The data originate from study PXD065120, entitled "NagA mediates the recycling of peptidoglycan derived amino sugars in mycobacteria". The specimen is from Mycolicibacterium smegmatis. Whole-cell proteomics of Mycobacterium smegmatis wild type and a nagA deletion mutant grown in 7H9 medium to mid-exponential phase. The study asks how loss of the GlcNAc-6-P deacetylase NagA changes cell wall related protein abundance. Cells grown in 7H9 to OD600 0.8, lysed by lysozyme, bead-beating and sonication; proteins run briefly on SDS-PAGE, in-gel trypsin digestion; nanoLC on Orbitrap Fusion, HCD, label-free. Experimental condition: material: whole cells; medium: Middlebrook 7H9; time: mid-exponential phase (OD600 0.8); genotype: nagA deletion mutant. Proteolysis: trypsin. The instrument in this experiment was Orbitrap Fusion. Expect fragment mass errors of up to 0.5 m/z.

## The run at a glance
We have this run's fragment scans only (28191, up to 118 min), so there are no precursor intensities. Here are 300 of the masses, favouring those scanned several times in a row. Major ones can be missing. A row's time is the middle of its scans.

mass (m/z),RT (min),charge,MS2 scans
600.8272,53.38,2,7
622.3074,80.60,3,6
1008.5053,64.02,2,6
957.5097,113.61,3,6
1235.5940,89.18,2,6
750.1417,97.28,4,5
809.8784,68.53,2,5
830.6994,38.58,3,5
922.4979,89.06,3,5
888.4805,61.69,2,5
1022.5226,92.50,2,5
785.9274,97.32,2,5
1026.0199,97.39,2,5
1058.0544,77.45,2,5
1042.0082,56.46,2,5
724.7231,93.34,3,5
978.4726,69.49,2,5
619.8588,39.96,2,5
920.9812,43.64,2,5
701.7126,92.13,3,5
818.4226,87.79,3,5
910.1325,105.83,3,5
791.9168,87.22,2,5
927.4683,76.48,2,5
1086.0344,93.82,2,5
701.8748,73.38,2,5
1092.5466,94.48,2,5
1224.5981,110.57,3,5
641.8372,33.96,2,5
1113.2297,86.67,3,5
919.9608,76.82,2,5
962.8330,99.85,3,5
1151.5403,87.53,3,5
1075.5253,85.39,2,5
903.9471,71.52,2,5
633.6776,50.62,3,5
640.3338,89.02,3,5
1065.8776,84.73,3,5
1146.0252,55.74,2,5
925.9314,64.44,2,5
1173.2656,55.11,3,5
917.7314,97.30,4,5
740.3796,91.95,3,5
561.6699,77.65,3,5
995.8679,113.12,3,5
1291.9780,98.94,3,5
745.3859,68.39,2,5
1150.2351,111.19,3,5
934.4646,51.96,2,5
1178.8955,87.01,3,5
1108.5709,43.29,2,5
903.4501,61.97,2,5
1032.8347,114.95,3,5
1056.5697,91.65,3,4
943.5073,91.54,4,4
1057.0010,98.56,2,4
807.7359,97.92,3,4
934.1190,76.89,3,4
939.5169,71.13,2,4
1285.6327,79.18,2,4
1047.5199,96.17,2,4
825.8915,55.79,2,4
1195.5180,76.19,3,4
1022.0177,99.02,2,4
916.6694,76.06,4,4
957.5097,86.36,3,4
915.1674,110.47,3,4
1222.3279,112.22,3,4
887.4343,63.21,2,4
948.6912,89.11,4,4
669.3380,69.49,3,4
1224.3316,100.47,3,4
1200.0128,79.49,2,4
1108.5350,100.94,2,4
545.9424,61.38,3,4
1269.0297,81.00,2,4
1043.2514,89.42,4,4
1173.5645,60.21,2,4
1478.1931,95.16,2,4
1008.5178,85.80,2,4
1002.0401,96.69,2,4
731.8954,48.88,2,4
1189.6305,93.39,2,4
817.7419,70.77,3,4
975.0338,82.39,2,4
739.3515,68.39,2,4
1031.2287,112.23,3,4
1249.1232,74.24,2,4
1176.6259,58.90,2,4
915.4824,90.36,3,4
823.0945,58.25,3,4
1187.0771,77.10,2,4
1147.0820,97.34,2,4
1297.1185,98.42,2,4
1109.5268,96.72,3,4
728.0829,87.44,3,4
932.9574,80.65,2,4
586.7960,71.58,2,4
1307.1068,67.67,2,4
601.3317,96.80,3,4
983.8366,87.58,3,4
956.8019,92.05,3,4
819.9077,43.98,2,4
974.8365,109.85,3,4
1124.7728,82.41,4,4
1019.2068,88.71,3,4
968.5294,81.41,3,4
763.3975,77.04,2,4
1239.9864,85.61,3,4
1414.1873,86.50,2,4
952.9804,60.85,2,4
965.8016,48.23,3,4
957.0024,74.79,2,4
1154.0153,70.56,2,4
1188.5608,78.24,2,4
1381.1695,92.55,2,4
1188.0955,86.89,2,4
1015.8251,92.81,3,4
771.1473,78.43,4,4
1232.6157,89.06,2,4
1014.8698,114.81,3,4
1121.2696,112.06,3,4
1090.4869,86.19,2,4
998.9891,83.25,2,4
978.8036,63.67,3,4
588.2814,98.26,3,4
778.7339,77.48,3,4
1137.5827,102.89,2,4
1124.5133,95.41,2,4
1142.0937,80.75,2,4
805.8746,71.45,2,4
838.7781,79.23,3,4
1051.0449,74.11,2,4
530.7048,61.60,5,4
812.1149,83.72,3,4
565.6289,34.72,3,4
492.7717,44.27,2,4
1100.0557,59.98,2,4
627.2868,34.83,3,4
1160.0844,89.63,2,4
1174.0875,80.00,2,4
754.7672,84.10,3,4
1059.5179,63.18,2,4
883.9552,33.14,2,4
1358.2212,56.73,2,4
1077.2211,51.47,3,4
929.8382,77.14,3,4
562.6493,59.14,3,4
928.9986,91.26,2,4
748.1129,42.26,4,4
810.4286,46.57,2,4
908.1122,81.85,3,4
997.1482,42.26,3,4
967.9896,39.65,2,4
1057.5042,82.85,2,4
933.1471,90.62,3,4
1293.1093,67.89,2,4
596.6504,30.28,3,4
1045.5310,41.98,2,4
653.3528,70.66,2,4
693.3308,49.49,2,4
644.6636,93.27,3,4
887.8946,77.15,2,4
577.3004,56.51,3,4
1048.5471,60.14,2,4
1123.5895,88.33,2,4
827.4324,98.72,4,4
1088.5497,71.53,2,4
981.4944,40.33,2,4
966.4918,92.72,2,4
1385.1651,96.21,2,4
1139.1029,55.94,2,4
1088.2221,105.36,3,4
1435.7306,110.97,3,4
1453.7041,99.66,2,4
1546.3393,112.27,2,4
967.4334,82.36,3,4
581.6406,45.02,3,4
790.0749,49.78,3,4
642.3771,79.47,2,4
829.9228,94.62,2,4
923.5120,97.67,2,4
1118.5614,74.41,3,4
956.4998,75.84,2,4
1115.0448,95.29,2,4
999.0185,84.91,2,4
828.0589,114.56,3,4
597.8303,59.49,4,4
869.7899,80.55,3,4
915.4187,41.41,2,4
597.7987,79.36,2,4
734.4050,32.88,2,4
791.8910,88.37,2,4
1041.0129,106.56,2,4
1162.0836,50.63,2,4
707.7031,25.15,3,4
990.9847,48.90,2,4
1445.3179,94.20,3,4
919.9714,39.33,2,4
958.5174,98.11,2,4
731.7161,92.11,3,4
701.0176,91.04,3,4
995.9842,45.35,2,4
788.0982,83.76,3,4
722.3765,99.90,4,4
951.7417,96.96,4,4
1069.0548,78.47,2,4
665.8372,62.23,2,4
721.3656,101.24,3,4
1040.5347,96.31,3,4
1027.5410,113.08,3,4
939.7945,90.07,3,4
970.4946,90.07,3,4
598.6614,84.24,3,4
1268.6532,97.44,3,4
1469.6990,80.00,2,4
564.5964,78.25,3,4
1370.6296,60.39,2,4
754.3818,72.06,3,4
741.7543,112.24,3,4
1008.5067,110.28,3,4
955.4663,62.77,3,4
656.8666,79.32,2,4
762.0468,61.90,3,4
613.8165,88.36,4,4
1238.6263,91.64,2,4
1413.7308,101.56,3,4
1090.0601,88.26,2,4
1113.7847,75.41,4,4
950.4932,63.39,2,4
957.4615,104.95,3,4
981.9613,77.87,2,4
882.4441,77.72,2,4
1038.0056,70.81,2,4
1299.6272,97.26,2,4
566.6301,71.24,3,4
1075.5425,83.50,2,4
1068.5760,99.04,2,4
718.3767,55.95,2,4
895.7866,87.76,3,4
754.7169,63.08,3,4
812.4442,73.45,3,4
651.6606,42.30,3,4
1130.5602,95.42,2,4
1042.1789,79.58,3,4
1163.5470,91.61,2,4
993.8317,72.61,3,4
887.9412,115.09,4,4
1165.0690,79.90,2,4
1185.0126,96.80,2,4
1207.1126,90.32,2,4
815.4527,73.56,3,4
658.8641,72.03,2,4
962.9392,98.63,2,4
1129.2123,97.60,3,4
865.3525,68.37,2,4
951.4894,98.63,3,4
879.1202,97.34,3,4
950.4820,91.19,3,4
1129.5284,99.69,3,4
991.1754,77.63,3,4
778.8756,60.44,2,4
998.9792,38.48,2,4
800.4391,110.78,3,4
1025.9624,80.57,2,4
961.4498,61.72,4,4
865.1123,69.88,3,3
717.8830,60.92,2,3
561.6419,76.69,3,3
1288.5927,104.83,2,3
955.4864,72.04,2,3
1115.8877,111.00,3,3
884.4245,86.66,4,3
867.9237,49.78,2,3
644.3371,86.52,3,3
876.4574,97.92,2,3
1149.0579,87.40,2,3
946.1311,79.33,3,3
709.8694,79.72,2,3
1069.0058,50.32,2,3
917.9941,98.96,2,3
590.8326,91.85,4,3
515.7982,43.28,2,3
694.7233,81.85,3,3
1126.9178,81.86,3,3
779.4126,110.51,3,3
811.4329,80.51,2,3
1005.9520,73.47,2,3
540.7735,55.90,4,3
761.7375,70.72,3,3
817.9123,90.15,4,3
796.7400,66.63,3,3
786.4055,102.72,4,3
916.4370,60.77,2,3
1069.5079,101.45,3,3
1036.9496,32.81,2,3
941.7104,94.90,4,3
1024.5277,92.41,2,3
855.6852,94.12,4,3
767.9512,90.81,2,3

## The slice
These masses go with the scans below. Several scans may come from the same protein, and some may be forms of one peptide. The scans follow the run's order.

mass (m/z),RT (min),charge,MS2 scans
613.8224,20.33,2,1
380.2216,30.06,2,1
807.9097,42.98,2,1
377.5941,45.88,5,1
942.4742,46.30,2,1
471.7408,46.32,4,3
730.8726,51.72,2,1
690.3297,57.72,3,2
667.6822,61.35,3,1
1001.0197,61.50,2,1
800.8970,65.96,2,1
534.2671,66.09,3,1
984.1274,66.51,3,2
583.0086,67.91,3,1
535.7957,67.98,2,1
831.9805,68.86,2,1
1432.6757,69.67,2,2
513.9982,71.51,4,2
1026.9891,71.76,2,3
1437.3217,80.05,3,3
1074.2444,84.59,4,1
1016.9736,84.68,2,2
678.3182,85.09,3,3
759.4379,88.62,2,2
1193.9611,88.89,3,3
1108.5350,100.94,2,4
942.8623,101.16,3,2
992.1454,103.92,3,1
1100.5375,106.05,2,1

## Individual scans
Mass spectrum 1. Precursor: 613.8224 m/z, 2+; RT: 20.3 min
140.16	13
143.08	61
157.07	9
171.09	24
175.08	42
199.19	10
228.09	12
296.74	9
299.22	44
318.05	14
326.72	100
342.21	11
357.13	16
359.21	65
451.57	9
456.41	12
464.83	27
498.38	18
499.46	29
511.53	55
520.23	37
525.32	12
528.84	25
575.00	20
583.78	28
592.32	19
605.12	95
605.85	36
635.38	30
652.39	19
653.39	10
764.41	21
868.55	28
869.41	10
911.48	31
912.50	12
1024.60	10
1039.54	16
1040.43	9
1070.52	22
Top candidate: AVQFEHRPSR, very high, 99%
Source protein: Putative transcriptional regulator (MSMEG3892, A4ZHT0)
Ion assignments:
140.16	13	n/a
143.08	61	a2
157.07	9	y1-H2O
171.09	24	b2
175.08	42	y1
199.19	10	n/a
228.09	12	n/a
296.74	9	n/a
299.22	44	b3
318.05	14	n/a
326.72	100	y5^2+
342.21	11	y3-NH3
357.13	16	n/a
359.21	65	y3
451.57	9	n/a
456.41	12	n/a
464.83	27	y7^2+
498.38	18	y4-NH3
499.46	29	n/a
511.53	55	n/a
520.23	37	n/a
525.32	12	n/a
528.84	25	y8^2+
575.00	20	n/a
583.78	28	n/a
592.32	19	n/a
605.12	95	precursor-H2O^2+
605.85	36	n/a
635.38	30	y5-NH3
652.39	19	y5
653.39	10	y5 iso1
764.41	21	y6-NH3
868.55	28	b7
869.41	10	b7 iso1
911.48	31	y7-NH3
912.50	12	y7-NH3 iso1
1024.60	10	n/a
1039.54	16	y8-NH3
1040.43	9	y8-NH3 iso1
1070.52	22	n/a

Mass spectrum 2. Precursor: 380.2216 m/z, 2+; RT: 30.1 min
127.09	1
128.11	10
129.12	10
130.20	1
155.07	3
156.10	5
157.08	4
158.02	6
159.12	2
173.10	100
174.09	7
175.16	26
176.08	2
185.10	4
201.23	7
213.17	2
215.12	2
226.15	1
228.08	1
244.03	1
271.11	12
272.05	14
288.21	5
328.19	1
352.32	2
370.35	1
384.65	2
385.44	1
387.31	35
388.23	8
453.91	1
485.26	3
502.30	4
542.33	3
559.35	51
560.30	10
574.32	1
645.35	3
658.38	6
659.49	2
Top candidate: TVGDVLR, very high, 99%
Source protein: Cystathionine beta-synthase (MSMEG_5270, A0R2X8)
Ion assignments:
127.09	1	n/a
128.11	10	n/a
129.12	10	n/a
130.20	1	n/a
155.07	3	n/a
156.10	5	n/a
157.08	4	n/a
158.02	6	y1-NH3
159.12	2	n/a
173.10	100	a2
174.09	7	n/a
175.16	26	y1
176.08	2	n/a
185.10	4	n/a
201.23	7	b2
213.17	2	n/a
215.12	2	n/a
226.15	1	n/a
228.08	1	n/a
244.03	1	n/a
271.11	12	y2-NH3 or y5-H2O^2+
272.05	14	n/a
288.21	5	y2
328.19	1	n/a
352.32	2	n/a
370.35	1	n/a
384.65	2	n/a
385.44	1	n/a
387.31	35	y3
388.23	8	y3 iso1
453.91	1	n/a
485.26	3	y4-NH3
502.30	4	y4
542.33	3	y5-NH3
559.35	51	y5
560.30	10	y5 iso1
574.32	1	n/a
645.35	3	n/a
658.38	6	y6
659.49	2	y6 iso1

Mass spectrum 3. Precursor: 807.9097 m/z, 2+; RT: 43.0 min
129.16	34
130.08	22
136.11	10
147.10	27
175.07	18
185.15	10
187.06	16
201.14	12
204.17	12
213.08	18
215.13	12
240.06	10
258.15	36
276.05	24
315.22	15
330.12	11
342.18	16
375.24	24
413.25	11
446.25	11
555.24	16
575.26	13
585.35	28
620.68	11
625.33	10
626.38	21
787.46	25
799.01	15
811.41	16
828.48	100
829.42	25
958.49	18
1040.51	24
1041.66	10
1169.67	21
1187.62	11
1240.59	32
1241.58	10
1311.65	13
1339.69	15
Top candidate: RWIVASDPDEAVEK, very high, 99%
Source protein: F420-dependent glucose-6-phosphate dehydrogenase (fgd, A0QQJ4)
Ion assignments:
129.16	34	a1
130.08	22	n/a
136.11	10	n/a
147.10	27	y1
175.07	18	n/a
185.15	10	n/a
187.06	16	n/a
201.14	12	n/a
204.17	12	n/a
213.08	18	n/a
215.13	12	n/a
240.06	10	n/a
258.15	36	y2-H2O
276.05	24	y2
315.22	15	a2
330.12	11	n/a
342.18	16	n/a
375.24	24	y3
413.25	11	n/a
446.25	11	y4
555.24	16	b4
575.26	13	y5
585.35	28	b10^2+
620.68	11	n/a
625.33	10	n/a
626.38	21	b5
787.46	25	y7
799.01	15	precursor-H2O^2+
811.41	16	b7-NH3
828.48	100	b7
829.42	25	b7 iso1
958.49	18	n/a
1040.51	24	b9
1041.66	10	b9 iso1
1169.67	21	b10
1187.62	11	n/a
1240.59	32	b11
1241.58	10	b11 iso1
1311.65	13	a12
1339.69	15	b12

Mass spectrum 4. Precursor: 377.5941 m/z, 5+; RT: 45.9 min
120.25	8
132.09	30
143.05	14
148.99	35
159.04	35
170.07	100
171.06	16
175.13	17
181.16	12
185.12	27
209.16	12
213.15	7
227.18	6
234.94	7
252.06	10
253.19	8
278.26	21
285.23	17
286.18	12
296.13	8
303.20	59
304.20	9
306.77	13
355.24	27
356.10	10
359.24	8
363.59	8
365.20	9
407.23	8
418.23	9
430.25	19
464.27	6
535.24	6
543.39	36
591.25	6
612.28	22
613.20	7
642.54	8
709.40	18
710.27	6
Top candidate: WGLNHLVFHAPGHDQR, high, 90%
Source protein: F420-dependent glucose-6-phosphate dehydrogenase (fgd, A0QQJ4)
Ion assignments:
120.25	8	n/a
132.09	30	n/a
143.05	14	n/a
148.99	35	n/a
159.04	35	imm W
170.07	100	n/a
171.06	16	n/a
175.13	17	y1
181.16	12	n/a
185.12	27	n/a
209.16	12	n/a
213.15	7	n/a
227.18	6	n/a
234.94	7	n/a
252.06	10	n/a
253.19	8	n/a
278.26	21	y4^2+
285.23	17	y2-H2O
286.18	12	n/a
296.13	8	n/a
303.20	59	y2
304.20	9	n/a
306.77	13	y5^2+ or y8^3+
355.24	27	y6^2+
356.10	10	n/a
359.24	8	n/a
363.59	8	n/a
365.20	9	n/a
407.23	8	n/a
418.23	9	y3
430.25	19	n/a
464.27	6	n/a
535.24	6	n/a
543.39	36	n/a
591.25	6	b5-NH3
612.28	22	y5
613.20	7	y5 iso1
642.54	8	n/a
709.40	18	y6
710.27	6	y6 iso1

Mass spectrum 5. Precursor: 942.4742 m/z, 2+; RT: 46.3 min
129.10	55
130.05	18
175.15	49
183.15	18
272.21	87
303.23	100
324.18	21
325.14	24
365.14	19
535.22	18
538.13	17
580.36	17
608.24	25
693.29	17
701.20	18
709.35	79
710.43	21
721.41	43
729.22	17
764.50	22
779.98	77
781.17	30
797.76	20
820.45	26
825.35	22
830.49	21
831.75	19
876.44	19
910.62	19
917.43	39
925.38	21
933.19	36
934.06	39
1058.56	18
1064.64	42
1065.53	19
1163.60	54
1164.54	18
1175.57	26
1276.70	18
The same neutral mass as scan 4, at another charge and at about the same time. Shared peaks include scan 4's y1, y2 and y6.
Top candidate: WGLNHLVFHAPGHDQR, very high, 99%
Source protein: F420-dependent glucose-6-phosphate dehydrogenase (fgd, A0QQJ4)
Ion assignments:
129.10	55	n/a
130.05	18	n/a
175.15	49	y1
183.15	18	n/a
272.21	87	n/a
303.23	100	y2
324.18	21	n/a
325.14	24	n/a
365.14	19	n/a
535.22	18	n/a
538.13	17	n/a
580.36	17	a5
608.24	25	b5
693.29	17	n/a
701.20	18	n/a
709.35	79	y6
710.43	21	y6 iso1
721.41	43	b6
729.22	17	n/a
764.50	22	y13^2+
779.98	77	n/a
781.17	30	n/a
797.76	20	n/a
820.45	26	b7
825.35	22	n/a
830.49	21	n/a
831.75	19	n/a
876.44	19	n/a
910.62	19	n/a
917.43	39	y8
925.38	21	n/a
933.19	36	precursor-H2O^2+
934.06	39	n/a
1058.56	18	n/a
1064.64	42	y9
1065.53	19	y9 iso1
1163.60	54	y10
1164.54	18	y10 iso1
1175.57	26	b10
1276.70	18	y11

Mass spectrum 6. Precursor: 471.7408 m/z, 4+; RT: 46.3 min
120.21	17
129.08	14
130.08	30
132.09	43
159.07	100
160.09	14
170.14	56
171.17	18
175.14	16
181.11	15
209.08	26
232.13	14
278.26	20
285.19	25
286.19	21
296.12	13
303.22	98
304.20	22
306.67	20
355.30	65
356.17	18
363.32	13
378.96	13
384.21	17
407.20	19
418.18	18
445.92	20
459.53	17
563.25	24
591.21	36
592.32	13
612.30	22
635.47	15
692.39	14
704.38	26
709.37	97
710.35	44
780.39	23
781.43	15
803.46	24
The same neutral mass as scan 4, in a different charge state and at about the same time. The peaks in common include scan 4's y1, y2, y3, y4^2+, y5, y6 and y6^2+.
Top candidate: WGLNHLVFHAPGHDQR, very high, 99%
Source protein: F420-dependent glucose-6-phosphate dehydrogenase (fgd, A0QQJ4)
Ion assignments:
120.21	17	imm F
129.08	14	n/a
130.08	30	n/a
132.09	43	n/a
159.07	100	imm W
160.09	14	n/a
170.14	56	n/a
171.17	18	n/a
175.14	16	y1
181.11	15	n/a
209.08	26	n/a
232.13	14	n/a
278.26	20	y4^2+
285.19	25	y2-H2O
286.19	21	n/a
296.12	13	n/a
303.22	98	y2
304.20	22	n/a
306.67	20	y5^2+ or y8^3+
355.30	65	y6^2+
356.17	18	n/a
363.32	13	n/a
378.96	13	n/a
384.21	17	n/a
407.20	19	n/a
418.18	18	y3
445.92	20	n/a
459.53	17	y8^2+
563.25	24	n/a
591.21	36	n/a
592.32	13	n/a
612.30	22	y5
635.47	15	n/a
692.39	14	n/a
704.38	26	b6-NH3
709.37	97	y6
710.35	44	y6 iso1
780.39	23	y7
781.43	15	y7 iso1
803.46	24	b7-NH3

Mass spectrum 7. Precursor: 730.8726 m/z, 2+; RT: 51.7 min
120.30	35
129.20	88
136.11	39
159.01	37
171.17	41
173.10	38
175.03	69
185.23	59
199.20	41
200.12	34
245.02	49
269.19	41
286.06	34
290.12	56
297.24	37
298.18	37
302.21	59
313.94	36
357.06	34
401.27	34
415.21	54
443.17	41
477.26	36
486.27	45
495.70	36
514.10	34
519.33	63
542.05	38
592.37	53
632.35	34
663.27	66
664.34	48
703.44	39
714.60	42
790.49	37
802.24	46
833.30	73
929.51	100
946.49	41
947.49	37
Top candidate: AAFAGNPEALAETAK, high, 90%
Source protein: Short-chain dehydrogenase/reductase SDR (MSMEI_2850, I7G9W8)
Ion assignments:
120.30	35	imm F
129.20	88	y1-H2O
136.11	39	n/a
159.01	37	n/a
171.17	41	n/a
173.10	38	n/a
175.03	69	n/a
185.23	59	n/a
199.20	41	n/a
200.12	34	n/a
245.02	49	n/a
269.19	41	n/a
286.06	34	n/a
290.12	56	b3
297.24	37	n/a
298.18	37	n/a
302.21	59	n/a
313.94	36	n/a
357.06	34	n/a
401.27	34	n/a
415.21	54	n/a
443.17	41	n/a
477.26	36	n/a
486.27	45	n/a
495.70	36	n/a
514.10	34	n/a
519.33	63	y5
542.05	38	n/a
592.37	53	n/a
632.35	34	y6
663.27	66	n/a
664.34	48	n/a
703.44	39	y7
714.60	42	n/a
790.49	37	n/a
802.24	46	n/a
833.30	73	n/a
929.51	100	y9
946.49	41	n/a
947.49	37	n/a

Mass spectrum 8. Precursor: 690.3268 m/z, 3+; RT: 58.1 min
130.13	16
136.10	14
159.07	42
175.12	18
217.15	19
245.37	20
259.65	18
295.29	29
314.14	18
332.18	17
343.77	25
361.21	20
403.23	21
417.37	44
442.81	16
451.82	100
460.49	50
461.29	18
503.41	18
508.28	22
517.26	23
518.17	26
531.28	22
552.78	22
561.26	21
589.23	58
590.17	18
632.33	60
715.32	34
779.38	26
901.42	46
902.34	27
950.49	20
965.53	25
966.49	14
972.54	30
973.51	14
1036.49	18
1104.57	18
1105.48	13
Top candidate: HEGGHAPFSLAWM(ox)TAVGER, very high, 99%
Source protein: F420-dependent glucose-6-phosphate dehydrogenase (fgd, A0QQJ4)
Ion assignments:
130.13	16	n/a
136.10	14	n/a
159.07	42	imm W
175.12	18	y1
217.15	19	n/a
245.37	20	n/a
259.65	18	b5^2+
295.29	29	b6^2+
314.14	18	n/a
332.18	17	n/a
343.77	25	b7^2+
361.21	20	y3
403.23	21	n/a
417.37	44	b8^2+
442.81	16	n/a
451.82	100	b9-H2O^2+
460.49	50	b9^2+ or y4
461.29	18	n/a
503.41	18	n/a
508.28	22	b10-H2O^2+
517.26	23	b10^2+
518.17	26	b5
531.28	22	y5
552.78	22	b11^2+
561.26	21	a6
589.23	58	b6
590.17	18	b6 iso1
632.33	60	y6
715.32	34	n/a
779.38	26	y7
901.42	46	n/a
902.34	27	n/a
950.49	20	n/a
965.53	25	y8
966.49	14	n/a
972.54	30	n/a
973.51	14	n/a
1036.49	18	y9
1104.57	18	b11
1105.48	13	b11 iso1

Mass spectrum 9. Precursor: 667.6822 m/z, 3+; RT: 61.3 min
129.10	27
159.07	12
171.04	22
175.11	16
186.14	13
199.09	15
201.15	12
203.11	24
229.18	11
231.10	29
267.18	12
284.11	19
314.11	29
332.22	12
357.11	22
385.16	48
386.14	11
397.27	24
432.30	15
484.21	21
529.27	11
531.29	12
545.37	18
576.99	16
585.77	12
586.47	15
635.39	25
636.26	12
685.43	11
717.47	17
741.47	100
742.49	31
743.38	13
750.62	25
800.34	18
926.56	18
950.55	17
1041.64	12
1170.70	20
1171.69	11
Top candidate: ESDAVMVVEDGKPVGVLTR, very high, 99%
Source protein: Cystathionine beta-synthase (MSMEG_5270, A0R2X8)
Ion assignments:
129.10	27	n/a
159.07	12	n/a
171.04	22	n/a
175.11	16	y1
186.14	13	n/a
199.09	15	b2-H2O
201.15	12	n/a
203.11	24	n/a
229.18	11	n/a
231.10	29	n/a
267.18	12	n/a
284.11	19	n/a
314.11	29	b3-H2O
332.22	12	b3
357.11	22	n/a
385.16	48	b4-H2O
386.14	11	b4-H2O iso1
397.27	24	n/a
432.30	15	n/a
484.21	21	b5-H2O
529.27	11	b10-H2O^2+
531.29	12	n/a
545.37	18	y5
576.99	16	y11-H2O^2+
585.77	12	y11^2+
586.47	15	n/a
635.39	25	y12^2+
636.26	12	n/a
685.43	11	n/a
717.47	17	n/a
741.47	100	y7
742.49	31	y7 iso1
743.38	13	n/a
750.62	25	y14^2+
800.34	18	y15^2+
926.56	18	y9
950.55	17	n/a
1041.64	12	y10
1170.70	20	y11
1171.69	11	y11 iso1

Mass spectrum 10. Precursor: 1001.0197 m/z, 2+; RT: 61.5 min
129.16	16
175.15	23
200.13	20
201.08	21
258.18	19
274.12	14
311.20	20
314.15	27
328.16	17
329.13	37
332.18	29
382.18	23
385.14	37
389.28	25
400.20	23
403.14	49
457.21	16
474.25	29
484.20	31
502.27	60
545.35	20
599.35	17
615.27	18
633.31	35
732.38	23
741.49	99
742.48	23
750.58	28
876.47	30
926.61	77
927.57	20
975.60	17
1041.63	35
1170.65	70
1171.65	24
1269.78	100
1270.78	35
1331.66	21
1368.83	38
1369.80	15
The same neutral mass as scan 9, at another charge and at about the same time. The peaks in common include that scan's b3, y1, y5, y7, y9, y10, y11 and y14^2+.
Top candidate: ESDAVMVVEDGKPVGVLTR, very high, 99%
Source protein: Cystathionine beta-synthase (MSMEG_5270, A0R2X8)
Ion assignments:
129.16	16	n/a
175.15	23	y1
200.13	20	b2-NH3
201.08	21	n/a
258.18	19	y2-H2O
274.12	14	n/a
311.20	20	n/a
314.15	27	b3-H2O
328.16	17	n/a
329.13	37	n/a
332.18	29	b3
382.18	23	n/a
385.14	37	b4-H2O
389.28	25	y3
400.20	23	n/a
403.14	49	b4
457.21	16	n/a
474.25	29	a5
484.20	31	b5-H2O
502.27	60	b5
545.35	20	y5
599.35	17	n/a
615.27	18	b6-H2O
633.31	35	b6
732.38	23	b7
741.49	99	y7
742.48	23	y7 iso1
750.58	28	y14^2+
876.47	30	n/a
926.61	77	y9
927.57	20	y9 iso1
975.60	17	n/a
1041.63	35	y10
1170.65	70	y11
1171.65	24	y11 iso1
1269.78	100	y12
1270.78	35	y12 iso1
1331.66	21	n/a
1368.83	38	y13
1369.80	15	y13 iso1

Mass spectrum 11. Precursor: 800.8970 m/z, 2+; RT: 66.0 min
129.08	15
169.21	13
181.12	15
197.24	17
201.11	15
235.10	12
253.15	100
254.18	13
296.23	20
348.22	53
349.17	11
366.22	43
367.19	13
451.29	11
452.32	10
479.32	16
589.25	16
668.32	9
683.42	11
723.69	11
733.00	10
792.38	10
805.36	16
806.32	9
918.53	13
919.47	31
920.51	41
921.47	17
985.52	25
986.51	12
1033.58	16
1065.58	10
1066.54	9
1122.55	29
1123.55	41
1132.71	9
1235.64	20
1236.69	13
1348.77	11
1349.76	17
Top candidate: HDLLGFLSEGGYRH, very high, 99%
Source protein: Cystathionine beta-synthase (MSMEG_5270, A0R2X8)
Ion assignments:
129.08	15	n/a
169.21	13	n/a
181.12	15	n/a
197.24	17	n/a
201.11	15	n/a
235.10	12	b2-H2O
253.15	100	b2
254.18	13	n/a
296.23	20	n/a
348.22	53	b3-H2O
349.17	11	n/a
366.22	43	b3
367.19	13	b3 iso1
451.29	11	a4
452.32	10	n/a
479.32	16	b4
589.25	16	y5
668.32	9	n/a
683.42	11	b6
723.69	11	n/a
733.00	10	n/a
792.38	10	n/a
805.36	16	y7
806.32	9	y7 iso1
918.53	13	y8
919.47	31	n/a
920.51	41	n/a
921.47	17	n/a
985.52	25	n/a
986.51	12	n/a
1033.58	16	n/a
1065.58	10	y9
1066.54	9	n/a
1122.55	29	y10
1123.55	41	n/a
1132.71	9	n/a
1235.64	20	y11
1236.69	13	y11 iso1
1348.77	11	y12
1349.76	17	n/a

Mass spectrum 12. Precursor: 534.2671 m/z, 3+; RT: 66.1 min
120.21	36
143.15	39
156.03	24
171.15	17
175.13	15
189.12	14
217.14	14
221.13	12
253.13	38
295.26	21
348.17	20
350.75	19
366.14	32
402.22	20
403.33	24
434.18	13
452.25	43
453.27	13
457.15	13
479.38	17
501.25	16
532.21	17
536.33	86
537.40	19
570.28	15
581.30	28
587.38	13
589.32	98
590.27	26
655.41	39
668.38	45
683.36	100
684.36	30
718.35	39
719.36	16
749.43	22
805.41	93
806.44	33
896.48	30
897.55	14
Same neutral mass as scan 11, at another charge and at about the same time. The peaks in common include scan 11's b2, b3, b4, b6, y5 and y7.
Top candidate: HDLLGFLSEGGYRH, very high, 99%
Source protein: Cystathionine beta-synthase (MSMEG_5270, A0R2X8)
Ion assignments:
120.21	36	imm F
143.15	39	n/a
156.03	24	y1
171.15	17	n/a
175.13	15	n/a
189.12	14	n/a
217.14	14	n/a
221.13	12	n/a
253.13	38	b2
295.26	21	y5^2+ or y2-NH3
348.17	20	b3-H2O
350.75	19	n/a
366.14	32	b3
402.22	20	n/a
403.33	24	y7^2+
434.18	13	n/a
452.25	43	n/a
453.27	13	n/a
457.15	13	n/a
479.38	17	b4
501.25	16	n/a
532.21	17	y4
536.33	86	b5
537.40	19	b5 iso1
570.28	15	n/a
581.30	28	n/a
587.38	13	n/a
589.32	98	y5
590.27	26	y5 iso1
655.41	39	a6
668.38	45	n/a
683.36	100	b6
684.36	30	b6 iso1
718.35	39	y6
719.36	16	y6 iso1
749.43	22	n/a
805.41	93	y7
806.44	33	y7 iso1
896.48	30	n/a
897.55	14	n/a

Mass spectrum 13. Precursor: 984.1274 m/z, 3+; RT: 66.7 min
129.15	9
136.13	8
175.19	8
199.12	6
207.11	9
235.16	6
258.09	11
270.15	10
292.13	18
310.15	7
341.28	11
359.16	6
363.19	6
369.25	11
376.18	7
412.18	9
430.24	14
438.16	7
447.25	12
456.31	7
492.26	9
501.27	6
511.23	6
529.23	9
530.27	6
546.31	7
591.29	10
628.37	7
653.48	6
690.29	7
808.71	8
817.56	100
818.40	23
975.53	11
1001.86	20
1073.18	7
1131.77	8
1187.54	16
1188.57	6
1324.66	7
Top candidate: AYGAEVVVC(cam)PTAVPPDHPDSYYSVSNR, very high, 99%
Source protein: Cystathionine beta-synthase (MSMEG_5270, A0R2X8)
Ion assignments:
129.15	9	n/a
136.13	8	imm Y
175.19	8	y1
199.12	6	n/a
207.11	9	a2
235.16	6	b2
258.09	11	n/a
270.15	10	n/a
292.13	18	b3
310.15	7	n/a
341.28	11	n/a
359.16	6	y3-NH3
363.19	6	b4
369.25	11	n/a
376.18	7	y3
412.18	9	n/a
430.24	14	n/a
438.16	7	n/a
447.25	12	n/a
456.31	7	n/a
492.26	9	b5
501.27	6	n/a
511.23	6	n/a
529.23	9	n/a
530.27	6	n/a
546.31	7	n/a
591.29	10	b6
628.37	7	n/a
653.48	6	n/a
690.29	7	b7
808.71	8	y14-H2O^2+ or y14-NH3^2+
817.56	100	y14^2+
818.40	23	n/a
975.53	11	y8
1001.86	20	y18^2+
1073.18	7	n/a
1131.77	8	n/a
1187.54	16	y10
1188.57	6	y10 iso1
1324.66	7	y11

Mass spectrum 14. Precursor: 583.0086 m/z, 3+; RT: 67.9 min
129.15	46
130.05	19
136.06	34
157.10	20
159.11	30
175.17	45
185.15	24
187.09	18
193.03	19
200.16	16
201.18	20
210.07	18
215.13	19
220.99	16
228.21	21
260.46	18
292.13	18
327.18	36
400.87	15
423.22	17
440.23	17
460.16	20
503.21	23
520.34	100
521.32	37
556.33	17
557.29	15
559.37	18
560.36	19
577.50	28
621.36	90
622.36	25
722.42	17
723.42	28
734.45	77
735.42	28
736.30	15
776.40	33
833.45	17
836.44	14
Top candidate: TKNLVLGTSVLTPTFR, high, 90%
Source protein: F420-dependent glucose-6-phosphate dehydrogenase (fgd, A0QQJ4)
Ion assignments:
129.15	46	n/a
130.05	19	n/a
136.06	34	n/a
157.10	20	y1-H2O
159.11	30	n/a
175.17	45	y1
185.15	24	n/a
187.09	18	n/a
193.03	19	n/a
200.16	16	n/a
201.18	20	n/a
210.07	18	n/a
215.13	19	n/a
220.99	16	n/a
228.21	21	n/a
260.46	18	n/a
292.13	18	n/a
327.18	36	b3-NH3
400.87	15	n/a
423.22	17	y3
440.23	17	b4-NH3
460.16	20	n/a
503.21	23	n/a
520.34	100	y4
521.32	37	y4 iso1
556.33	17	b5
557.29	15	n/a
559.37	18	n/a
560.36	19	n/a
577.50	28	n/a
621.36	90	y5
622.36	25	y5 iso1
722.42	17	n/a
723.42	28	n/a
734.45	77	y6
735.42	28	y6 iso1
736.30	15	n/a
776.40	33	n/a
833.45	17	y7
836.44	14	n/a

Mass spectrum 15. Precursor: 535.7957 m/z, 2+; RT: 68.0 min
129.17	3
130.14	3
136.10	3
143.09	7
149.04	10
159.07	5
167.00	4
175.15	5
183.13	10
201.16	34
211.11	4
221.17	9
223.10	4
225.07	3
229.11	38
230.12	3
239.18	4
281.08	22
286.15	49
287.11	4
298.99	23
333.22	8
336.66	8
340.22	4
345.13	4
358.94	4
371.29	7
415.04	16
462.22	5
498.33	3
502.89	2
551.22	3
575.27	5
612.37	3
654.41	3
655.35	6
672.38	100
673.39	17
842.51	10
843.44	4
Top candidate: DLGIPLETGR, very high, 99%
Source protein: Putative transcriptional regulator (MSMEG3892, A4ZHT0)
Ion assignments:
129.17	3	n/a
130.14	3	n/a
136.10	3	n/a
143.09	7	n/a
149.04	10	n/a
159.07	5	n/a
167.00	4	n/a
175.15	5	y1
183.13	10	n/a
201.16	34	a2
211.11	4	b2-H2O
221.17	9	n/a
223.10	4	n/a
225.07	3	n/a
229.11	38	b2
230.12	3	n/a
239.18	4	n/a
281.08	22	n/a
286.15	49	b3
287.11	4	n/a
298.99	23	n/a
333.22	8	y3
336.66	8	y6^2+
340.22	4	n/a
345.13	4	n/a
358.94	4	n/a
371.29	7	a4
415.04	16	n/a
462.22	5	y4
498.33	3	n/a
502.89	2	n/a
551.22	3	n/a
575.27	5	y5
612.37	3	n/a
654.41	3	y6-H2O
655.35	6	y6-NH3
672.38	100	y6
673.39	17	y6 iso1
842.51	10	y8
843.44	4	y8 iso1

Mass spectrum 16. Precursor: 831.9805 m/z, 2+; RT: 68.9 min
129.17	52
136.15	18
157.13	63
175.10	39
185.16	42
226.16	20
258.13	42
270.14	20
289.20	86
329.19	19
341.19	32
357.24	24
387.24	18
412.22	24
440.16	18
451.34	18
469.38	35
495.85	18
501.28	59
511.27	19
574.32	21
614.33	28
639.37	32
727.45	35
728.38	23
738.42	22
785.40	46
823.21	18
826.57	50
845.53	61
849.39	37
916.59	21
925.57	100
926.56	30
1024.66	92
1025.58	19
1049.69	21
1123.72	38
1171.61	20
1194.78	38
Top candidate: KAGPDAVVVVLLPDGGR, very high, 99%
Source protein: Cystathionine beta-synthase (MSMEG_5270, A0R2X8)
Ion assignments:
129.17	52	n/a
136.15	18	n/a
157.13	63	y1-H2O
175.10	39	y1
185.16	42	n/a
226.16	20	n/a
258.13	42	n/a
270.14	20	n/a
289.20	86	y3
329.19	19	n/a
341.19	32	n/a
357.24	24	n/a
387.24	18	y4-NH3
412.22	24	n/a
440.16	18	n/a
451.34	18	b5-H2O
469.38	35	b5
495.85	18	n/a
501.28	59	y5
511.27	19	n/a
574.32	21	n/a
614.33	28	y6
639.37	32	b7
727.45	35	y7
728.38	23	n/a
738.42	22	b8
785.40	46	n/a
823.21	18	precursor-H2O^2+
826.57	50	y8
845.53	61	n/a
849.39	37	n/a
916.59	21	n/a
925.57	100	y9
926.56	30	y9 iso1
1024.66	92	y10
1025.58	19	y10 iso1
1049.69	21	b11
1123.72	38	y11
1171.61	20	n/a
1194.78	38	y12

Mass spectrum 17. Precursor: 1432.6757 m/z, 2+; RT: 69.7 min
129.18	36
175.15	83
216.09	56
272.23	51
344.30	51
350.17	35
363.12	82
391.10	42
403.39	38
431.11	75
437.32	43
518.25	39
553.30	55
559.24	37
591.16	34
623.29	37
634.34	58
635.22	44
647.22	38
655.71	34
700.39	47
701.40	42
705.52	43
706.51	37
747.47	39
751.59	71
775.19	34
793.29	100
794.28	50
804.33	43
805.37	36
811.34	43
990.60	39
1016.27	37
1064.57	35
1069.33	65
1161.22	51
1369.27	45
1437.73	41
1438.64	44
Top candidate: EYGVSQM(ox)PVVGAEPPVM(ox)AGEVAGSVSER, high, 90%
Source protein: Cystathionine beta-synthase (MSMEG_5270, A0R2X8)
Ion assignments:
129.18	36	n/a
175.15	83	y1
216.09	56	n/a
272.23	51	n/a
344.30	51	n/a
350.17	35	b3
363.12	82	n/a
391.10	42	y3
403.39	38	n/a
431.11	75	b4-H2O
437.32	43	n/a
518.25	39	b5-H2O
553.30	55	n/a
559.24	37	n/a
591.16	34	n/a
623.29	37	n/a
634.34	58	y6
635.22	44	n/a
647.22	38	b6-NH3
655.71	34	n/a
700.39	47	n/a
701.40	42	n/a
705.52	43	y7
706.51	37	n/a
747.47	39	n/a
751.59	71	y15^2+
775.19	34	n/a
793.29	100	b7-H2O
794.28	50	b7-H2O iso1
804.33	43	y8
805.37	36	n/a
811.34	43	b7
990.60	39	y10
1016.27	37	n/a
1064.57	35	n/a
1069.33	65	n/a
1161.22	51	n/a
1369.27	45	n/a
1437.73	41	n/a
1438.64	44	n/a

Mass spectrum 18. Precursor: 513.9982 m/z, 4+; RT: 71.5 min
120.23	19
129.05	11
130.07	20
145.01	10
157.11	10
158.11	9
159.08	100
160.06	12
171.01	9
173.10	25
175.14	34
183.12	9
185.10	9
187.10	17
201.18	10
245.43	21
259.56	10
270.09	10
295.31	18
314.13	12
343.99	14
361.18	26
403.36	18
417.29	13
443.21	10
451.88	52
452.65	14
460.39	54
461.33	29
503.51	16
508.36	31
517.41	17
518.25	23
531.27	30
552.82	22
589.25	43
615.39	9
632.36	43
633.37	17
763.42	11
Relative to scan 8, this peptide measures about 15.99 Da lighter. Shared peaks include scan 8's b6^2+, b8^2+, b10^2+, b11^2+, y1, y3, y5 and y6. Shifted by that mass: that scan's y7 to 763.42.
Top candidate: HEGGHAPFSLAWMTAVGER, very high, 99%
Source protein: F420-dependent glucose-6-phosphate dehydrogenase (fgd, A0QQJ4)
Ion assignments:
120.23	19	imm F
129.05	11	n/a
130.07	20	n/a
145.01	10	n/a
157.11	10	y1-H2O
158.11	9	n/a
159.08	100	imm W
160.06	12	n/a
171.01	9	n/a
173.10	25	n/a
175.14	34	y1
183.12	9	n/a
185.10	9	n/a
187.10	17	n/a
201.18	10	n/a
245.43	21	n/a
259.56	10	b5^2+
270.09	10	n/a
295.31	18	b6^2+
314.13	12	n/a
343.99	14	n/a
361.18	26	y3
403.36	18	n/a
417.29	13	b8^2+
443.21	10	y4-NH3
451.88	52	b9-H2O^2+
452.65	14	n/a
460.39	54	y4
461.33	29	n/a
503.51	16	n/a
508.36	31	b14^3+ or b10-H2O^2+
517.41	17	b10^2+
518.25	23	b5
531.27	30	y5
552.82	22	b11^2+
589.25	43	b6
615.39	9	n/a
632.36	43	y6
633.37	17	y6 iso1
763.42	11	y7

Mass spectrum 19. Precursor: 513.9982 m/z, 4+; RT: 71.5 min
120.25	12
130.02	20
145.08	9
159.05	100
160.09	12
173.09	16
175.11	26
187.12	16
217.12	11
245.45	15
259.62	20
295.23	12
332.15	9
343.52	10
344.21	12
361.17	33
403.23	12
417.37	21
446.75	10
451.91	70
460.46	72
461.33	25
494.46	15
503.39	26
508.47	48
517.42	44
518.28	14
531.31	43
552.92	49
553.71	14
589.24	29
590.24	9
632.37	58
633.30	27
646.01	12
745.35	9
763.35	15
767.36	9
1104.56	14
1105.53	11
Same precursor as scan 18 and at about the same time. Shared peaks include that scan's b8^2+, b10^2+, b11^2+, y1, y3, y5, y6 and y7.
Top candidate: HEGGHAPFSLAWMTAVGER, very high, 99%
Source protein: F420-dependent glucose-6-phosphate dehydrogenase (fgd, A0QQJ4)
Ion assignments:
120.25	12	imm F
130.02	20	n/a
145.08	9	n/a
159.05	100	imm W
160.09	12	n/a
173.09	16	n/a
175.11	26	y1
187.12	16	n/a
217.12	11	n/a
245.45	15	n/a
259.62	20	b5^2+
295.23	12	b6^2+
332.15	9	n/a
343.52	10	n/a
344.21	12	n/a
361.17	33	y3
403.23	12	n/a
417.37	21	b8^2+
446.75	10	n/a
451.91	70	b9-H2O^2+
460.46	72	y4 or b9^2+
461.33	25	n/a
494.46	15	n/a
503.39	26	n/a
508.47	48	b14^3+ or b10-H2O^2+
517.42	44	b10^2+
518.28	14	n/a
531.31	43	y5
552.92	49	b11^2+
553.71	14	n/a
589.24	29	b6
590.24	9	b6 iso1
632.37	58	y6
633.30	27	y6 iso1
646.01	12	b12^2+
745.35	9	y7-H2O
763.35	15	y7
767.36	9	n/a
1104.56	14	b11
1105.53	11	b11 iso1

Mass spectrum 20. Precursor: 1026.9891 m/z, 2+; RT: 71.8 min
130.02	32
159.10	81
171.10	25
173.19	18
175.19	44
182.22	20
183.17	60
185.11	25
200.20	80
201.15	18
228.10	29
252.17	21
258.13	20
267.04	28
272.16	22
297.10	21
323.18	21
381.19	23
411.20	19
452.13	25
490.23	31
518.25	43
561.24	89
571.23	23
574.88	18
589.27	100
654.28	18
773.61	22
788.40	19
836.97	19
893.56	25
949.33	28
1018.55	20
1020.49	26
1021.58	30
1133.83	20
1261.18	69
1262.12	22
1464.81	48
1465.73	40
The same neutral mass as scan 18, at another charge and at about the same time. Recurring here: that scan's b5, b6 and y1.
Top candidate: HEGGHAPFSLAWMTAVGER, high, 90%
Source protein: F420-dependent glucose-6-phosphate dehydrogenase (fgd, A0QQJ4)
Ion assignments:
130.02	32	n/a
159.10	81	imm W
171.10	25	n/a
173.19	18	n/a
175.19	44	y1
182.22	20	n/a
183.17	60	n/a
185.11	25	n/a
200.20	80	n/a
201.15	18	n/a
228.10	29	n/a
252.17	21	n/a
258.13	20	n/a
267.04	28	b2
272.16	22	n/a
297.10	21	n/a
323.18	21	n/a
381.19	23	b4
411.20	19	n/a
452.13	25	n/a
490.23	31	a5
518.25	43	b5
561.24	89	a6
571.23	23	b6-H2O
574.88	18	n/a
589.27	100	b6
654.28	18	n/a
773.61	22	n/a
788.40	19	n/a
836.97	19	y15^2+
893.56	25	n/a
949.33	28	y8 or y18-H2O^2+
1018.55	20	n/a
1020.49	26	y9
1021.58	30	n/a
1133.83	20	n/a
1261.18	69	n/a
1262.12	22	n/a
1464.81	48	y13
1465.73	40	y13 iso1

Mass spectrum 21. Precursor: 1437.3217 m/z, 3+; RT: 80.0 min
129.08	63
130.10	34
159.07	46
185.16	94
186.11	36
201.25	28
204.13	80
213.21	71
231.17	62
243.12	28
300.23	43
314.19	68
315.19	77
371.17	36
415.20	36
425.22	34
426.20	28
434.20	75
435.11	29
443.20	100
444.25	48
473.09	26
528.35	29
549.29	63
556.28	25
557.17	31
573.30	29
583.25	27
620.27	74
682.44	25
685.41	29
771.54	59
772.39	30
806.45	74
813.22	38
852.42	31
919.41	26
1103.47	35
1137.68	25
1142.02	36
Top candidate: LVTEIEGAWKPDQYSNQM(ox)GPESHYETTGPEIWADTEGK, high, 90%
Source protein: Cystathionine beta-synthase (MSMEG_5270, A0R2X8)
Ion assignments:
129.08	63	y1-H2O
130.10	34	n/a
159.07	46	imm W
185.16	94	a2
186.11	36	n/a
201.25	28	n/a
204.13	80	y2
213.21	71	b2
231.17	62	n/a
243.12	28	n/a
300.23	43	n/a
314.19	68	b3
315.19	77	n/a
371.17	36	n/a
415.20	36	n/a
425.22	34	b4-H2O
426.20	28	n/a
434.20	75	y4
435.11	29	y4 iso1
443.20	100	b4
444.25	48	n/a
473.09	26	n/a
528.35	29	a5
549.29	63	y5
556.28	25	b5
557.17	31	n/a
573.30	29	y10^2+
583.25	27	n/a
620.27	74	y6
682.44	25	n/a
685.41	29	b6
771.54	59	n/a
772.39	30	n/a
806.45	74	y7
813.22	38	n/a
852.42	31	n/a
919.41	26	y8
1103.47	35	n/a
1137.68	25	n/a
1142.02	36	n/a

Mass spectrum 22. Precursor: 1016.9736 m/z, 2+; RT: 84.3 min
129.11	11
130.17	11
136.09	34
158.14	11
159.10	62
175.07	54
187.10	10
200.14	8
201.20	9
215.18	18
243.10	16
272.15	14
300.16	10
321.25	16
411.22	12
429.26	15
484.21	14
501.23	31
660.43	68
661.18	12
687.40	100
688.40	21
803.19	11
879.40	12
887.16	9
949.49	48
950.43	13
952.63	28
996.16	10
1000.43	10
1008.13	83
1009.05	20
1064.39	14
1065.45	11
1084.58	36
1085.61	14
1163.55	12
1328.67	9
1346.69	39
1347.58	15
Top candidate: ELWLGDRVDFDGEYYR, very high, 99%
Source protein: F420-dependent glucose-6-phosphate dehydrogenase (fgd, A0QQJ4)
Ion assignments:
129.11	11	n/a
130.17	11	n/a
136.09	34	imm Y
158.14	11	y1-NH3
159.10	62	imm W
175.07	54	y1
187.10	10	n/a
200.14	8	n/a
201.20	9	n/a
215.18	18	a2
243.10	16	b2
272.15	14	n/a
300.16	10	n/a
321.25	16	y2-NH3
411.22	12	b3-H2O
429.26	15	b3
484.21	14	y3-NH3
501.23	31	y3
660.43	68	y10^2+
661.18	12	n/a
687.40	100	y5
688.40	21	y5 iso1
803.19	11	y13^2+
879.40	12	n/a
887.16	9	y14-H2O^2+
949.49	48	y7
950.43	13	y7 iso1
952.63	28	y15^2+
996.16	10	n/a
1000.43	10	n/a
1008.13	83	precursor-H2O^2+
1009.05	20	n/a
1064.39	14	y8
1065.45	11	y8 iso1
1084.58	36	b9
1085.61	14	b9 iso1
1163.55	12	y9
1328.67	9	b11-H2O
1346.69	39	b11
1347.58	15	b11 iso1

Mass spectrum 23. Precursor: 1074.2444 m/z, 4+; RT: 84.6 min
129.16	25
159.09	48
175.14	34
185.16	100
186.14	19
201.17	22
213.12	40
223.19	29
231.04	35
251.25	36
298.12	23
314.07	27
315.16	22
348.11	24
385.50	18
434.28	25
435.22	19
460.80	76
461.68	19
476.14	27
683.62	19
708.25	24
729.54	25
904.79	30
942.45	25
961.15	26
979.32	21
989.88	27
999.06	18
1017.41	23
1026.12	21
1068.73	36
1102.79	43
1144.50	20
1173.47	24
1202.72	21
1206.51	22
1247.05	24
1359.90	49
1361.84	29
Relative to scan 21, this peptide measures about 15.99 Da lighter. The peaks in common include that scan's b2, b3 and y4.
Top candidate: LVTEIEGAWKPDQYSNQMGPESHYETTGPEIWADTEGK, low, 60%
Source protein: Cystathionine beta-synthase (MSMEG_5270, A0R2X8), if the peptide is right
Ion assignments:
129.16	25	y1-H2O
159.09	48	imm W
175.14	34	n/a
185.16	100	a2
186.14	19	n/a
201.17	22	n/a
213.12	40	b2
223.19	29	n/a
231.04	35	n/a
251.25	36	n/a
298.12	23	n/a
314.07	27	b3
315.16	22	n/a
348.11	24	n/a
385.50	18	n/a
434.28	25	y4
435.22	19	n/a
460.80	76	n/a
461.68	19	n/a
476.14	27	n/a
683.62	19	n/a
708.25	24	n/a
729.54	25	n/a
904.79	30	n/a
942.45	25	n/a
961.15	26	y17^2+
979.32	21	n/a
989.88	27	n/a
999.06	18	n/a
1017.41	23	n/a
1026.12	21	n/a
1068.73	36	n/a
1102.79	43	y20^2+
1144.50	20	n/a
1173.47	24	n/a
1202.72	21	y11
1206.51	22	b11-H2O
1247.05	24	y33^3+
1359.90	49	n/a
1361.84	29	n/a

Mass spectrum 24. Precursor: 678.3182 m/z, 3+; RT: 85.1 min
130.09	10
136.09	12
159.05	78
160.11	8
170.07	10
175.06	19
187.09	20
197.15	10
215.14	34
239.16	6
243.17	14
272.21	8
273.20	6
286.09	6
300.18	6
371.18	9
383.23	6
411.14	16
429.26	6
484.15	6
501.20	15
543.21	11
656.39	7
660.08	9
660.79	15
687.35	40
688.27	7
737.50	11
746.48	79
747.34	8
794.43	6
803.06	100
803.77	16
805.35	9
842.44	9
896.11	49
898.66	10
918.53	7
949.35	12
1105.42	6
Same neutral mass as scan 22, in a different charge state. The peaks in common include scan 22's b2, b3, y1, y3, y5, y7, y10^2+ and y13^2+.
Top candidate: ELWLGDRVDFDGEYYR, very high, 99%
Source protein: F420-dependent glucose-6-phosphate dehydrogenase (fgd, A0QQJ4)
Ion assignments:
130.09	10	n/a
136.09	12	imm Y
159.05	78	imm W
160.11	8	n/a
170.07	10	y2^2+
175.06	19	y1
187.09	20	n/a
197.15	10	n/a
215.14	34	a2
239.16	6	n/a
243.17	14	b2
272.21	8	n/a
273.20	6	n/a
286.09	6	n/a
300.18	6	b5^2+
371.18	9	n/a
383.23	6	n/a
411.14	16	b3-H2O
429.26	6	b3
484.15	6	y3-NH3
501.20	15	y3
543.21	11	b9^2+
656.39	7	n/a
660.08	9	n/a
660.79	15	y10^2+
687.35	40	y5
688.27	7	y5 iso1
737.50	11	y12-H2O^2+
746.48	79	y12^2+
747.34	8	n/a
794.43	6	n/a
803.06	100	y13^2+
803.77	16	n/a
805.35	9	n/a
842.44	9	a7
896.11	49	y14^2+
898.66	10	n/a
918.53	7	n/a
949.35	12	y7
1105.42	6	n/a

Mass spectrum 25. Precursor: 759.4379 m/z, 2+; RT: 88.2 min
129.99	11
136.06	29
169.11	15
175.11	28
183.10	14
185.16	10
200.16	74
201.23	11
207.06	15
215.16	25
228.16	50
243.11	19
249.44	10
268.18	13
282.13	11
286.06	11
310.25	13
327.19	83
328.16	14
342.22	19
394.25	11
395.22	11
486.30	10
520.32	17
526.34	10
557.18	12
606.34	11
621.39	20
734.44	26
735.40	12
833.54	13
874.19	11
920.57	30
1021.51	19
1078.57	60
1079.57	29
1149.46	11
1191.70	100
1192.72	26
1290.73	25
Relative to scan 14, the neutral mass is about 229.14 Da lighter. The peaks in common include scan 14's y1, y4, y5, y6 and y7. Moved by the same mass: that scan's b5 to 327.19 (b3 here).
Top candidate: NLVLGTSVLTPTFR, very high, 99%
Source protein: F420-dependent glucose-6-phosphate dehydrogenase (fgd, A0QQJ4)
Ion assignments:
129.99	11	n/a
136.06	29	n/a
169.11	15	n/a
175.11	28	y1
183.10	14	n/a
185.16	10	n/a
200.16	74	a2
201.23	11	n/a
207.06	15	n/a
215.16	25	n/a
228.16	50	b2
243.11	19	n/a
249.44	10	n/a
268.18	13	n/a
282.13	11	n/a
286.06	11	n/a
310.25	13	b3-NH3
327.19	83	b3
328.16	14	n/a
342.22	19	n/a
394.25	11	n/a
395.22	11	n/a
486.30	10	n/a
520.32	17	y4
526.34	10	n/a
557.18	12	n/a
606.34	11	n/a
621.39	20	y5
734.44	26	y6
735.40	12	y6 iso1
833.54	13	y7
874.19	11	n/a
920.57	30	y8
1021.51	19	y9
1078.57	60	y10
1079.57	29	y10 iso1
1149.46	11	n/a
1191.70	100	y11
1192.72	26	y11 iso1
1290.73	25	y12

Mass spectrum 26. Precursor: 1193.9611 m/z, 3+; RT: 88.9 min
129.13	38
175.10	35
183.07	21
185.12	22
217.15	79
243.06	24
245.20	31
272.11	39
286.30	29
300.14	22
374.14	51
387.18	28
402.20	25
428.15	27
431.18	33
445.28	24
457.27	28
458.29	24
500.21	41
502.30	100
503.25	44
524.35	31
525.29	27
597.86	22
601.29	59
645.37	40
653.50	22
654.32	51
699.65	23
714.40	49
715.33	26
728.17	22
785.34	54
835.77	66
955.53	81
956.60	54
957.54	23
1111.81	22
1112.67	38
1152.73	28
Top candidate: MIEAAEVSGELKPGGTIVEPTSGNTGVGLALVAQQR, high, 90%
Source protein: Cystathionine beta-synthase (MSMEG_5270, A0R2X8)
Ion assignments:
129.13	38	n/a
175.10	35	y1
183.07	21	n/a
185.12	22	n/a
217.15	79	a2
243.06	24	n/a
245.20	31	b2
272.11	39	n/a
286.30	29	n/a
300.14	22	n/a
374.14	51	b3
387.18	28	n/a
402.20	25	n/a
428.15	27	b4-NH3
431.18	33	y3
445.28	24	b4
457.27	28	n/a
458.29	24	n/a
500.21	41	n/a
502.30	100	y4
503.25	44	y4 iso1
524.35	31	n/a
525.29	27	n/a
597.86	22	n/a
601.29	59	y5
645.37	40	b6
653.50	22	n/a
654.32	51	n/a
699.65	23	n/a
714.40	49	y6
715.33	26	y6 iso1
728.17	22	n/a
785.34	54	y7
835.77	66	n/a
955.53	81	y9
956.60	54	n/a
957.54	23	n/a
1111.81	22	y11
1112.67	38	n/a
1152.73	28	y24-H2O^2+

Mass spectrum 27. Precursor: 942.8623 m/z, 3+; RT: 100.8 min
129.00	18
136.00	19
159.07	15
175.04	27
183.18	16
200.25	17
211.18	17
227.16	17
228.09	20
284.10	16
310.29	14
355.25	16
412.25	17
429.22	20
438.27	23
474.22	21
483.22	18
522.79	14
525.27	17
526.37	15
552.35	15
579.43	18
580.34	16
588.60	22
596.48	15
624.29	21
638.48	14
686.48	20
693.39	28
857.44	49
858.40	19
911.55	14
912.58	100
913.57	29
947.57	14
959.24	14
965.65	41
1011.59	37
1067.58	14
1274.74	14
Top candidate: HISELIGNTPLVQLNSVVPEGAGLVAAK, high, 90%
Source protein: Cystathionine beta-synthase (MSMEG_5270, A0R2X8)
Ion assignments:
129.00	18	n/a
136.00	19	n/a
159.07	15	n/a
175.04	27	n/a
183.18	16	n/a
200.25	17	y2-H2O
211.18	17	n/a
227.16	17	n/a
228.09	20	n/a
284.10	16	n/a
310.29	14	a3
355.25	16	n/a
412.25	17	n/a
429.22	20	n/a
438.27	23	n/a
474.22	21	n/a
483.22	18	b9^2+
522.79	14	n/a
525.27	17	n/a
526.37	15	n/a
552.35	15	a5
579.43	18	n/a
580.34	16	n/a
588.60	22	b11^2+
596.48	15	n/a
624.29	21	n/a
638.48	14	n/a
686.48	20	y8
693.39	28	b6
857.44	49	n/a
858.40	19	n/a
911.55	14	n/a
912.58	100	y10
913.57	29	y10 iso1
947.57	14	b9-H2O
959.24	14	n/a
965.65	41	b9
1011.59	37	y11
1067.58	14	y22^2+
1274.74	14	b12

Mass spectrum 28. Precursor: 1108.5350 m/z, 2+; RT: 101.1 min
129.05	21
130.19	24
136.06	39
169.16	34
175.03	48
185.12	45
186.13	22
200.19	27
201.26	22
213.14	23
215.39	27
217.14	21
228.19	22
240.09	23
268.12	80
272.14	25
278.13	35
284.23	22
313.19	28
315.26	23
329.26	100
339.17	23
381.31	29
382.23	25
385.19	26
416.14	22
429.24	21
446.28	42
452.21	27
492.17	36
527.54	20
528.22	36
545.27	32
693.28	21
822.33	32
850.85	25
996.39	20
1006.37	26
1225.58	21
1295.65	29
Top candidate: YNPAVIAQAFATM(ox)GC(cam)LYPGR, high, 90%
Source protein: F420-dependent glucose-6-phosphate dehydrogenase (fgd, A0QQJ4)
Ion assignments:
129.05	21	n/a
130.19	24	n/a
136.06	39	n/a
169.16	34	n/a
175.03	48	y1
185.12	45	n/a
186.13	22	n/a
200.19	27	n/a
201.26	22	n/a
213.14	23	n/a
215.39	27	n/a
217.14	21	n/a
228.19	22	n/a
240.09	23	n/a
268.12	80	n/a
272.14	25	n/a
278.13	35	b2
284.23	22	n/a
313.19	28	n/a
315.26	23	n/a
329.26	100	y3
339.17	23	n/a
381.31	29	n/a
382.23	25	n/a
385.19	26	n/a
416.14	22	n/a
429.24	21	b4-NH3
446.28	42	b4
452.21	27	n/a
492.17	36	y4
527.54	20	n/a
528.22	36	b5-NH3
545.27	32	b5
693.28	21	n/a
822.33	32	y7
850.85	25	n/a
996.39	20	n/a
1006.37	26	n/a
1225.58	21	n/a
1295.65	29	n/a

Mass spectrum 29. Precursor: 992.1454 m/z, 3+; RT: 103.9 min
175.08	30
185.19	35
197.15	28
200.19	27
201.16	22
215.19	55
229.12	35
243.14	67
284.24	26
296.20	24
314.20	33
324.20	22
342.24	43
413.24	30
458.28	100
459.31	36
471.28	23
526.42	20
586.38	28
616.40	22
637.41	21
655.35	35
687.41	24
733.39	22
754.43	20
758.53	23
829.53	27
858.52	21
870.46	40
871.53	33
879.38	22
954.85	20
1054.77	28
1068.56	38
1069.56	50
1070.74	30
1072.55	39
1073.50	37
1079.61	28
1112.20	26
Top candidate: ELVELAVLAESAGM(ox)DSATVSDHFQPWR, very high, 99%
Source protein: F420-dependent glucose-6-phosphate dehydrogenase (fgd, A0QQJ4)
Ion assignments:
175.08	30	y1
185.19	35	n/a
197.15	28	n/a
200.19	27	n/a
201.16	22	n/a
215.19	55	a2
229.12	35	n/a
243.14	67	b2
284.24	26	n/a
296.20	24	n/a
314.20	33	a3
324.20	22	b3-H2O
342.24	43	b3
413.24	30	n/a
458.28	100	y3
459.31	36	y3 iso1
471.28	23	b4
526.42	20	n/a
586.38	28	y4
616.40	22	n/a
637.41	21	b6-H2O
655.35	35	b6
687.41	24	n/a
733.39	22	y5
754.43	20	b7
758.53	23	n/a
829.53	27	n/a
858.52	21	n/a
870.46	40	y6
871.53	33	n/a
879.38	22	n/a
954.85	20	y17^2+
1054.77	28	y19^2+
1068.56	38	n/a
1069.56	50	n/a
1070.74	30	n/a
1072.55	39	y8
1073.50	37	n/a
1079.61	28	n/a
1112.20	26	n/a

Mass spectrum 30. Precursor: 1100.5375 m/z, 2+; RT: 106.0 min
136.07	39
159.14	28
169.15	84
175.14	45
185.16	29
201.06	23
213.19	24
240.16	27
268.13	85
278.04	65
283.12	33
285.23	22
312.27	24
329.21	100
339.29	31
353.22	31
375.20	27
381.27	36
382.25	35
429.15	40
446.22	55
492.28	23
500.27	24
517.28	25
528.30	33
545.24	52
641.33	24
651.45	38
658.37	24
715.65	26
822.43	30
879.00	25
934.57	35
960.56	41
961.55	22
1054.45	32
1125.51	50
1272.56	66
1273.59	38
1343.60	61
Against scan 28, the neutral mass is about 16.00 Da lighter. Shared peaks include scan 28's b2, b4, b5, y1, y3, y4 and y7.
Top candidate: YNPAVIAQAFATMGC(cam)LYPGR, very high, 99%
Source protein: F420-dependent glucose-6-phosphate dehydrogenase (fgd, A0QQJ4)
Ion assignments:
136.07	39	n/a
159.14	28	n/a
169.15	84	n/a
175.14	45	y1
185.16	29	n/a
201.06	23	n/a
213.19	24	n/a
240.16	27	n/a
268.13	85	n/a
278.04	65	b2
283.12	33	n/a
285.23	22	n/a
312.27	24	n/a
329.21	100	y3
339.29	31	n/a
353.22	31	n/a
375.20	27	b3
381.27	36	n/a
382.25	35	n/a
429.15	40	b4-NH3
446.22	55	b4
492.28	23	y4
500.27	24	n/a
517.28	25	a5
528.30	33	b5-NH3
545.24	52	b5
641.33	24	b6-NH3
651.45	38	n/a
658.37	24	b6
715.65	26	n/a
822.43	30	y7
879.00	25	n/a
934.57	35	n/a
960.56	41	n/a
961.55	22	n/a
1054.45	32	y9
1125.51	50	y10
1272.56	66	y11
1273.59	38	y11 iso1
1343.60	61	y12

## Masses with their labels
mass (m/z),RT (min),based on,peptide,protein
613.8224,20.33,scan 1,AVQFEHRPSR,Putative transcriptional regulator (A4ZHT0)
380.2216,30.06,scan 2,TVGDVLR,Cystathionine beta-synthase (A0R2X8)
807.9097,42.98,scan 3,RWIVASDPDEAVEK,fgd
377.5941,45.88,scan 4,WGLNHLVFHAPGHDQR,fgd
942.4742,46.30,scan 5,WGLNHLVFHAPGHDQR,fgd
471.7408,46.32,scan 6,WGLNHLVFHAPGHDQR,fgd
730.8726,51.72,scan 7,AAFAGNPEALAETAK,Short-chain dehydrogenase/reductase SDR (I7G9W8)
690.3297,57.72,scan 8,HEGGHAPFSLAWM(ox)TAVGER,fgd
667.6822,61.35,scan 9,ESDAVMVVEDGKPVGVLTR,Cystathionine beta-synthase (A0R2X8)
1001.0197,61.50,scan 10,ESDAVMVVEDGKPVGVLTR,Cystathionine beta-synthase (A0R2X8)
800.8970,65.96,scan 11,HDLLGFLSEGGYRH,Cystathionine beta-synthase (A0R2X8)
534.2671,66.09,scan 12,HDLLGFLSEGGYRH,Cystathionine beta-synthase (A0R2X8)
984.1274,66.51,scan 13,AYGAEVVVC(cam)PTAVPPDHPDSYYSVSNR,Cystathionine beta-synthase (A0R2X8)
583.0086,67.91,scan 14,TKNLVLGTSVLTPTFR,fgd
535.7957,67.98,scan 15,DLGIPLETGR,Putative transcriptional regulator (A4ZHT0)
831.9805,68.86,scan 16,KAGPDAVVVVLLPDGGR,Cystathionine beta-synthase (A0R2X8)
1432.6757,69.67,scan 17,EYGVSQM(ox)PVVGAEPPVM(ox)AGEVAGSVSER,Cystathionine beta-synthase (A0R2X8)
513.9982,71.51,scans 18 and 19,HEGGHAPFSLAWMTAVGER,fgd
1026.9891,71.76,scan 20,HEGGHAPFSLAWMTAVGER,fgd
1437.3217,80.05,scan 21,LVTEIEGAWKPDQYSNQM(ox)GPESHYETTGPEIWADTEGK,Cystathionine beta-synthase (A0R2X8)
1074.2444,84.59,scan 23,LVTEIEGAWKPDQYSNQMGPESHYETTGPEIWADTEGK (uncertain),"Cystathionine beta-synthase (A0R2X8), if the peptide is right"
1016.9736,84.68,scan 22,ELWLGDRVDFDGEYYR,fgd
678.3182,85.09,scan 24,ELWLGDRVDFDGEYYR,fgd
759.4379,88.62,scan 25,NLVLGTSVLTPTFR,fgd
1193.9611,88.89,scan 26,MIEAAEVSGELKPGGTIVEPTSGNTGVGLALVAQQR,Cystathionine beta-synthase (A0R2X8)
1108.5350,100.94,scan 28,YNPAVIAQAFATM(ox)GC(cam)LYPGR,fgd
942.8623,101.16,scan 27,HISELIGNTPLVQLNSVVPEGAGLVAAK,Cystathionine beta-synthase (A0R2X8)
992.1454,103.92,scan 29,ELVELAVLAESAGM(ox)DSATVSDHFQPWR,fgd
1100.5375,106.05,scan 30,YNPAVIAQAFATMGC(cam)LYPGR,fgd

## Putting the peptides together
- Scans 1 and 15: 2 peptides of Putative transcriptional regulator (MSMEG3892, A4ZHT0). These scans cover residues 57-66 and 165-174 of its 331 residues.
- Scans 2, 9, 10, 11, 12, 13, 16, 17, 21, 26 and 27: 9 peptides of Cystathionine beta-synthase (MSMEG_5270, A0R2X8). These scans cover residues 6-33, 51-86, 108-172, 283-299, 328-334, 361-388 and 431-463 of its 463 residues. Scan 23 may belong here too.
- Scans 3, 4, 5, 6, 8, 14, 18, 19, 20, 22, 24, 25, 28, 29 and 30: 8 peptides of F420-dependent glucose-6-phosphate dehydrogenase (fgd, A0QQJ4). These scans cover residues 19-100, 141-156, 283-296 and 303-318 of its 336 residues.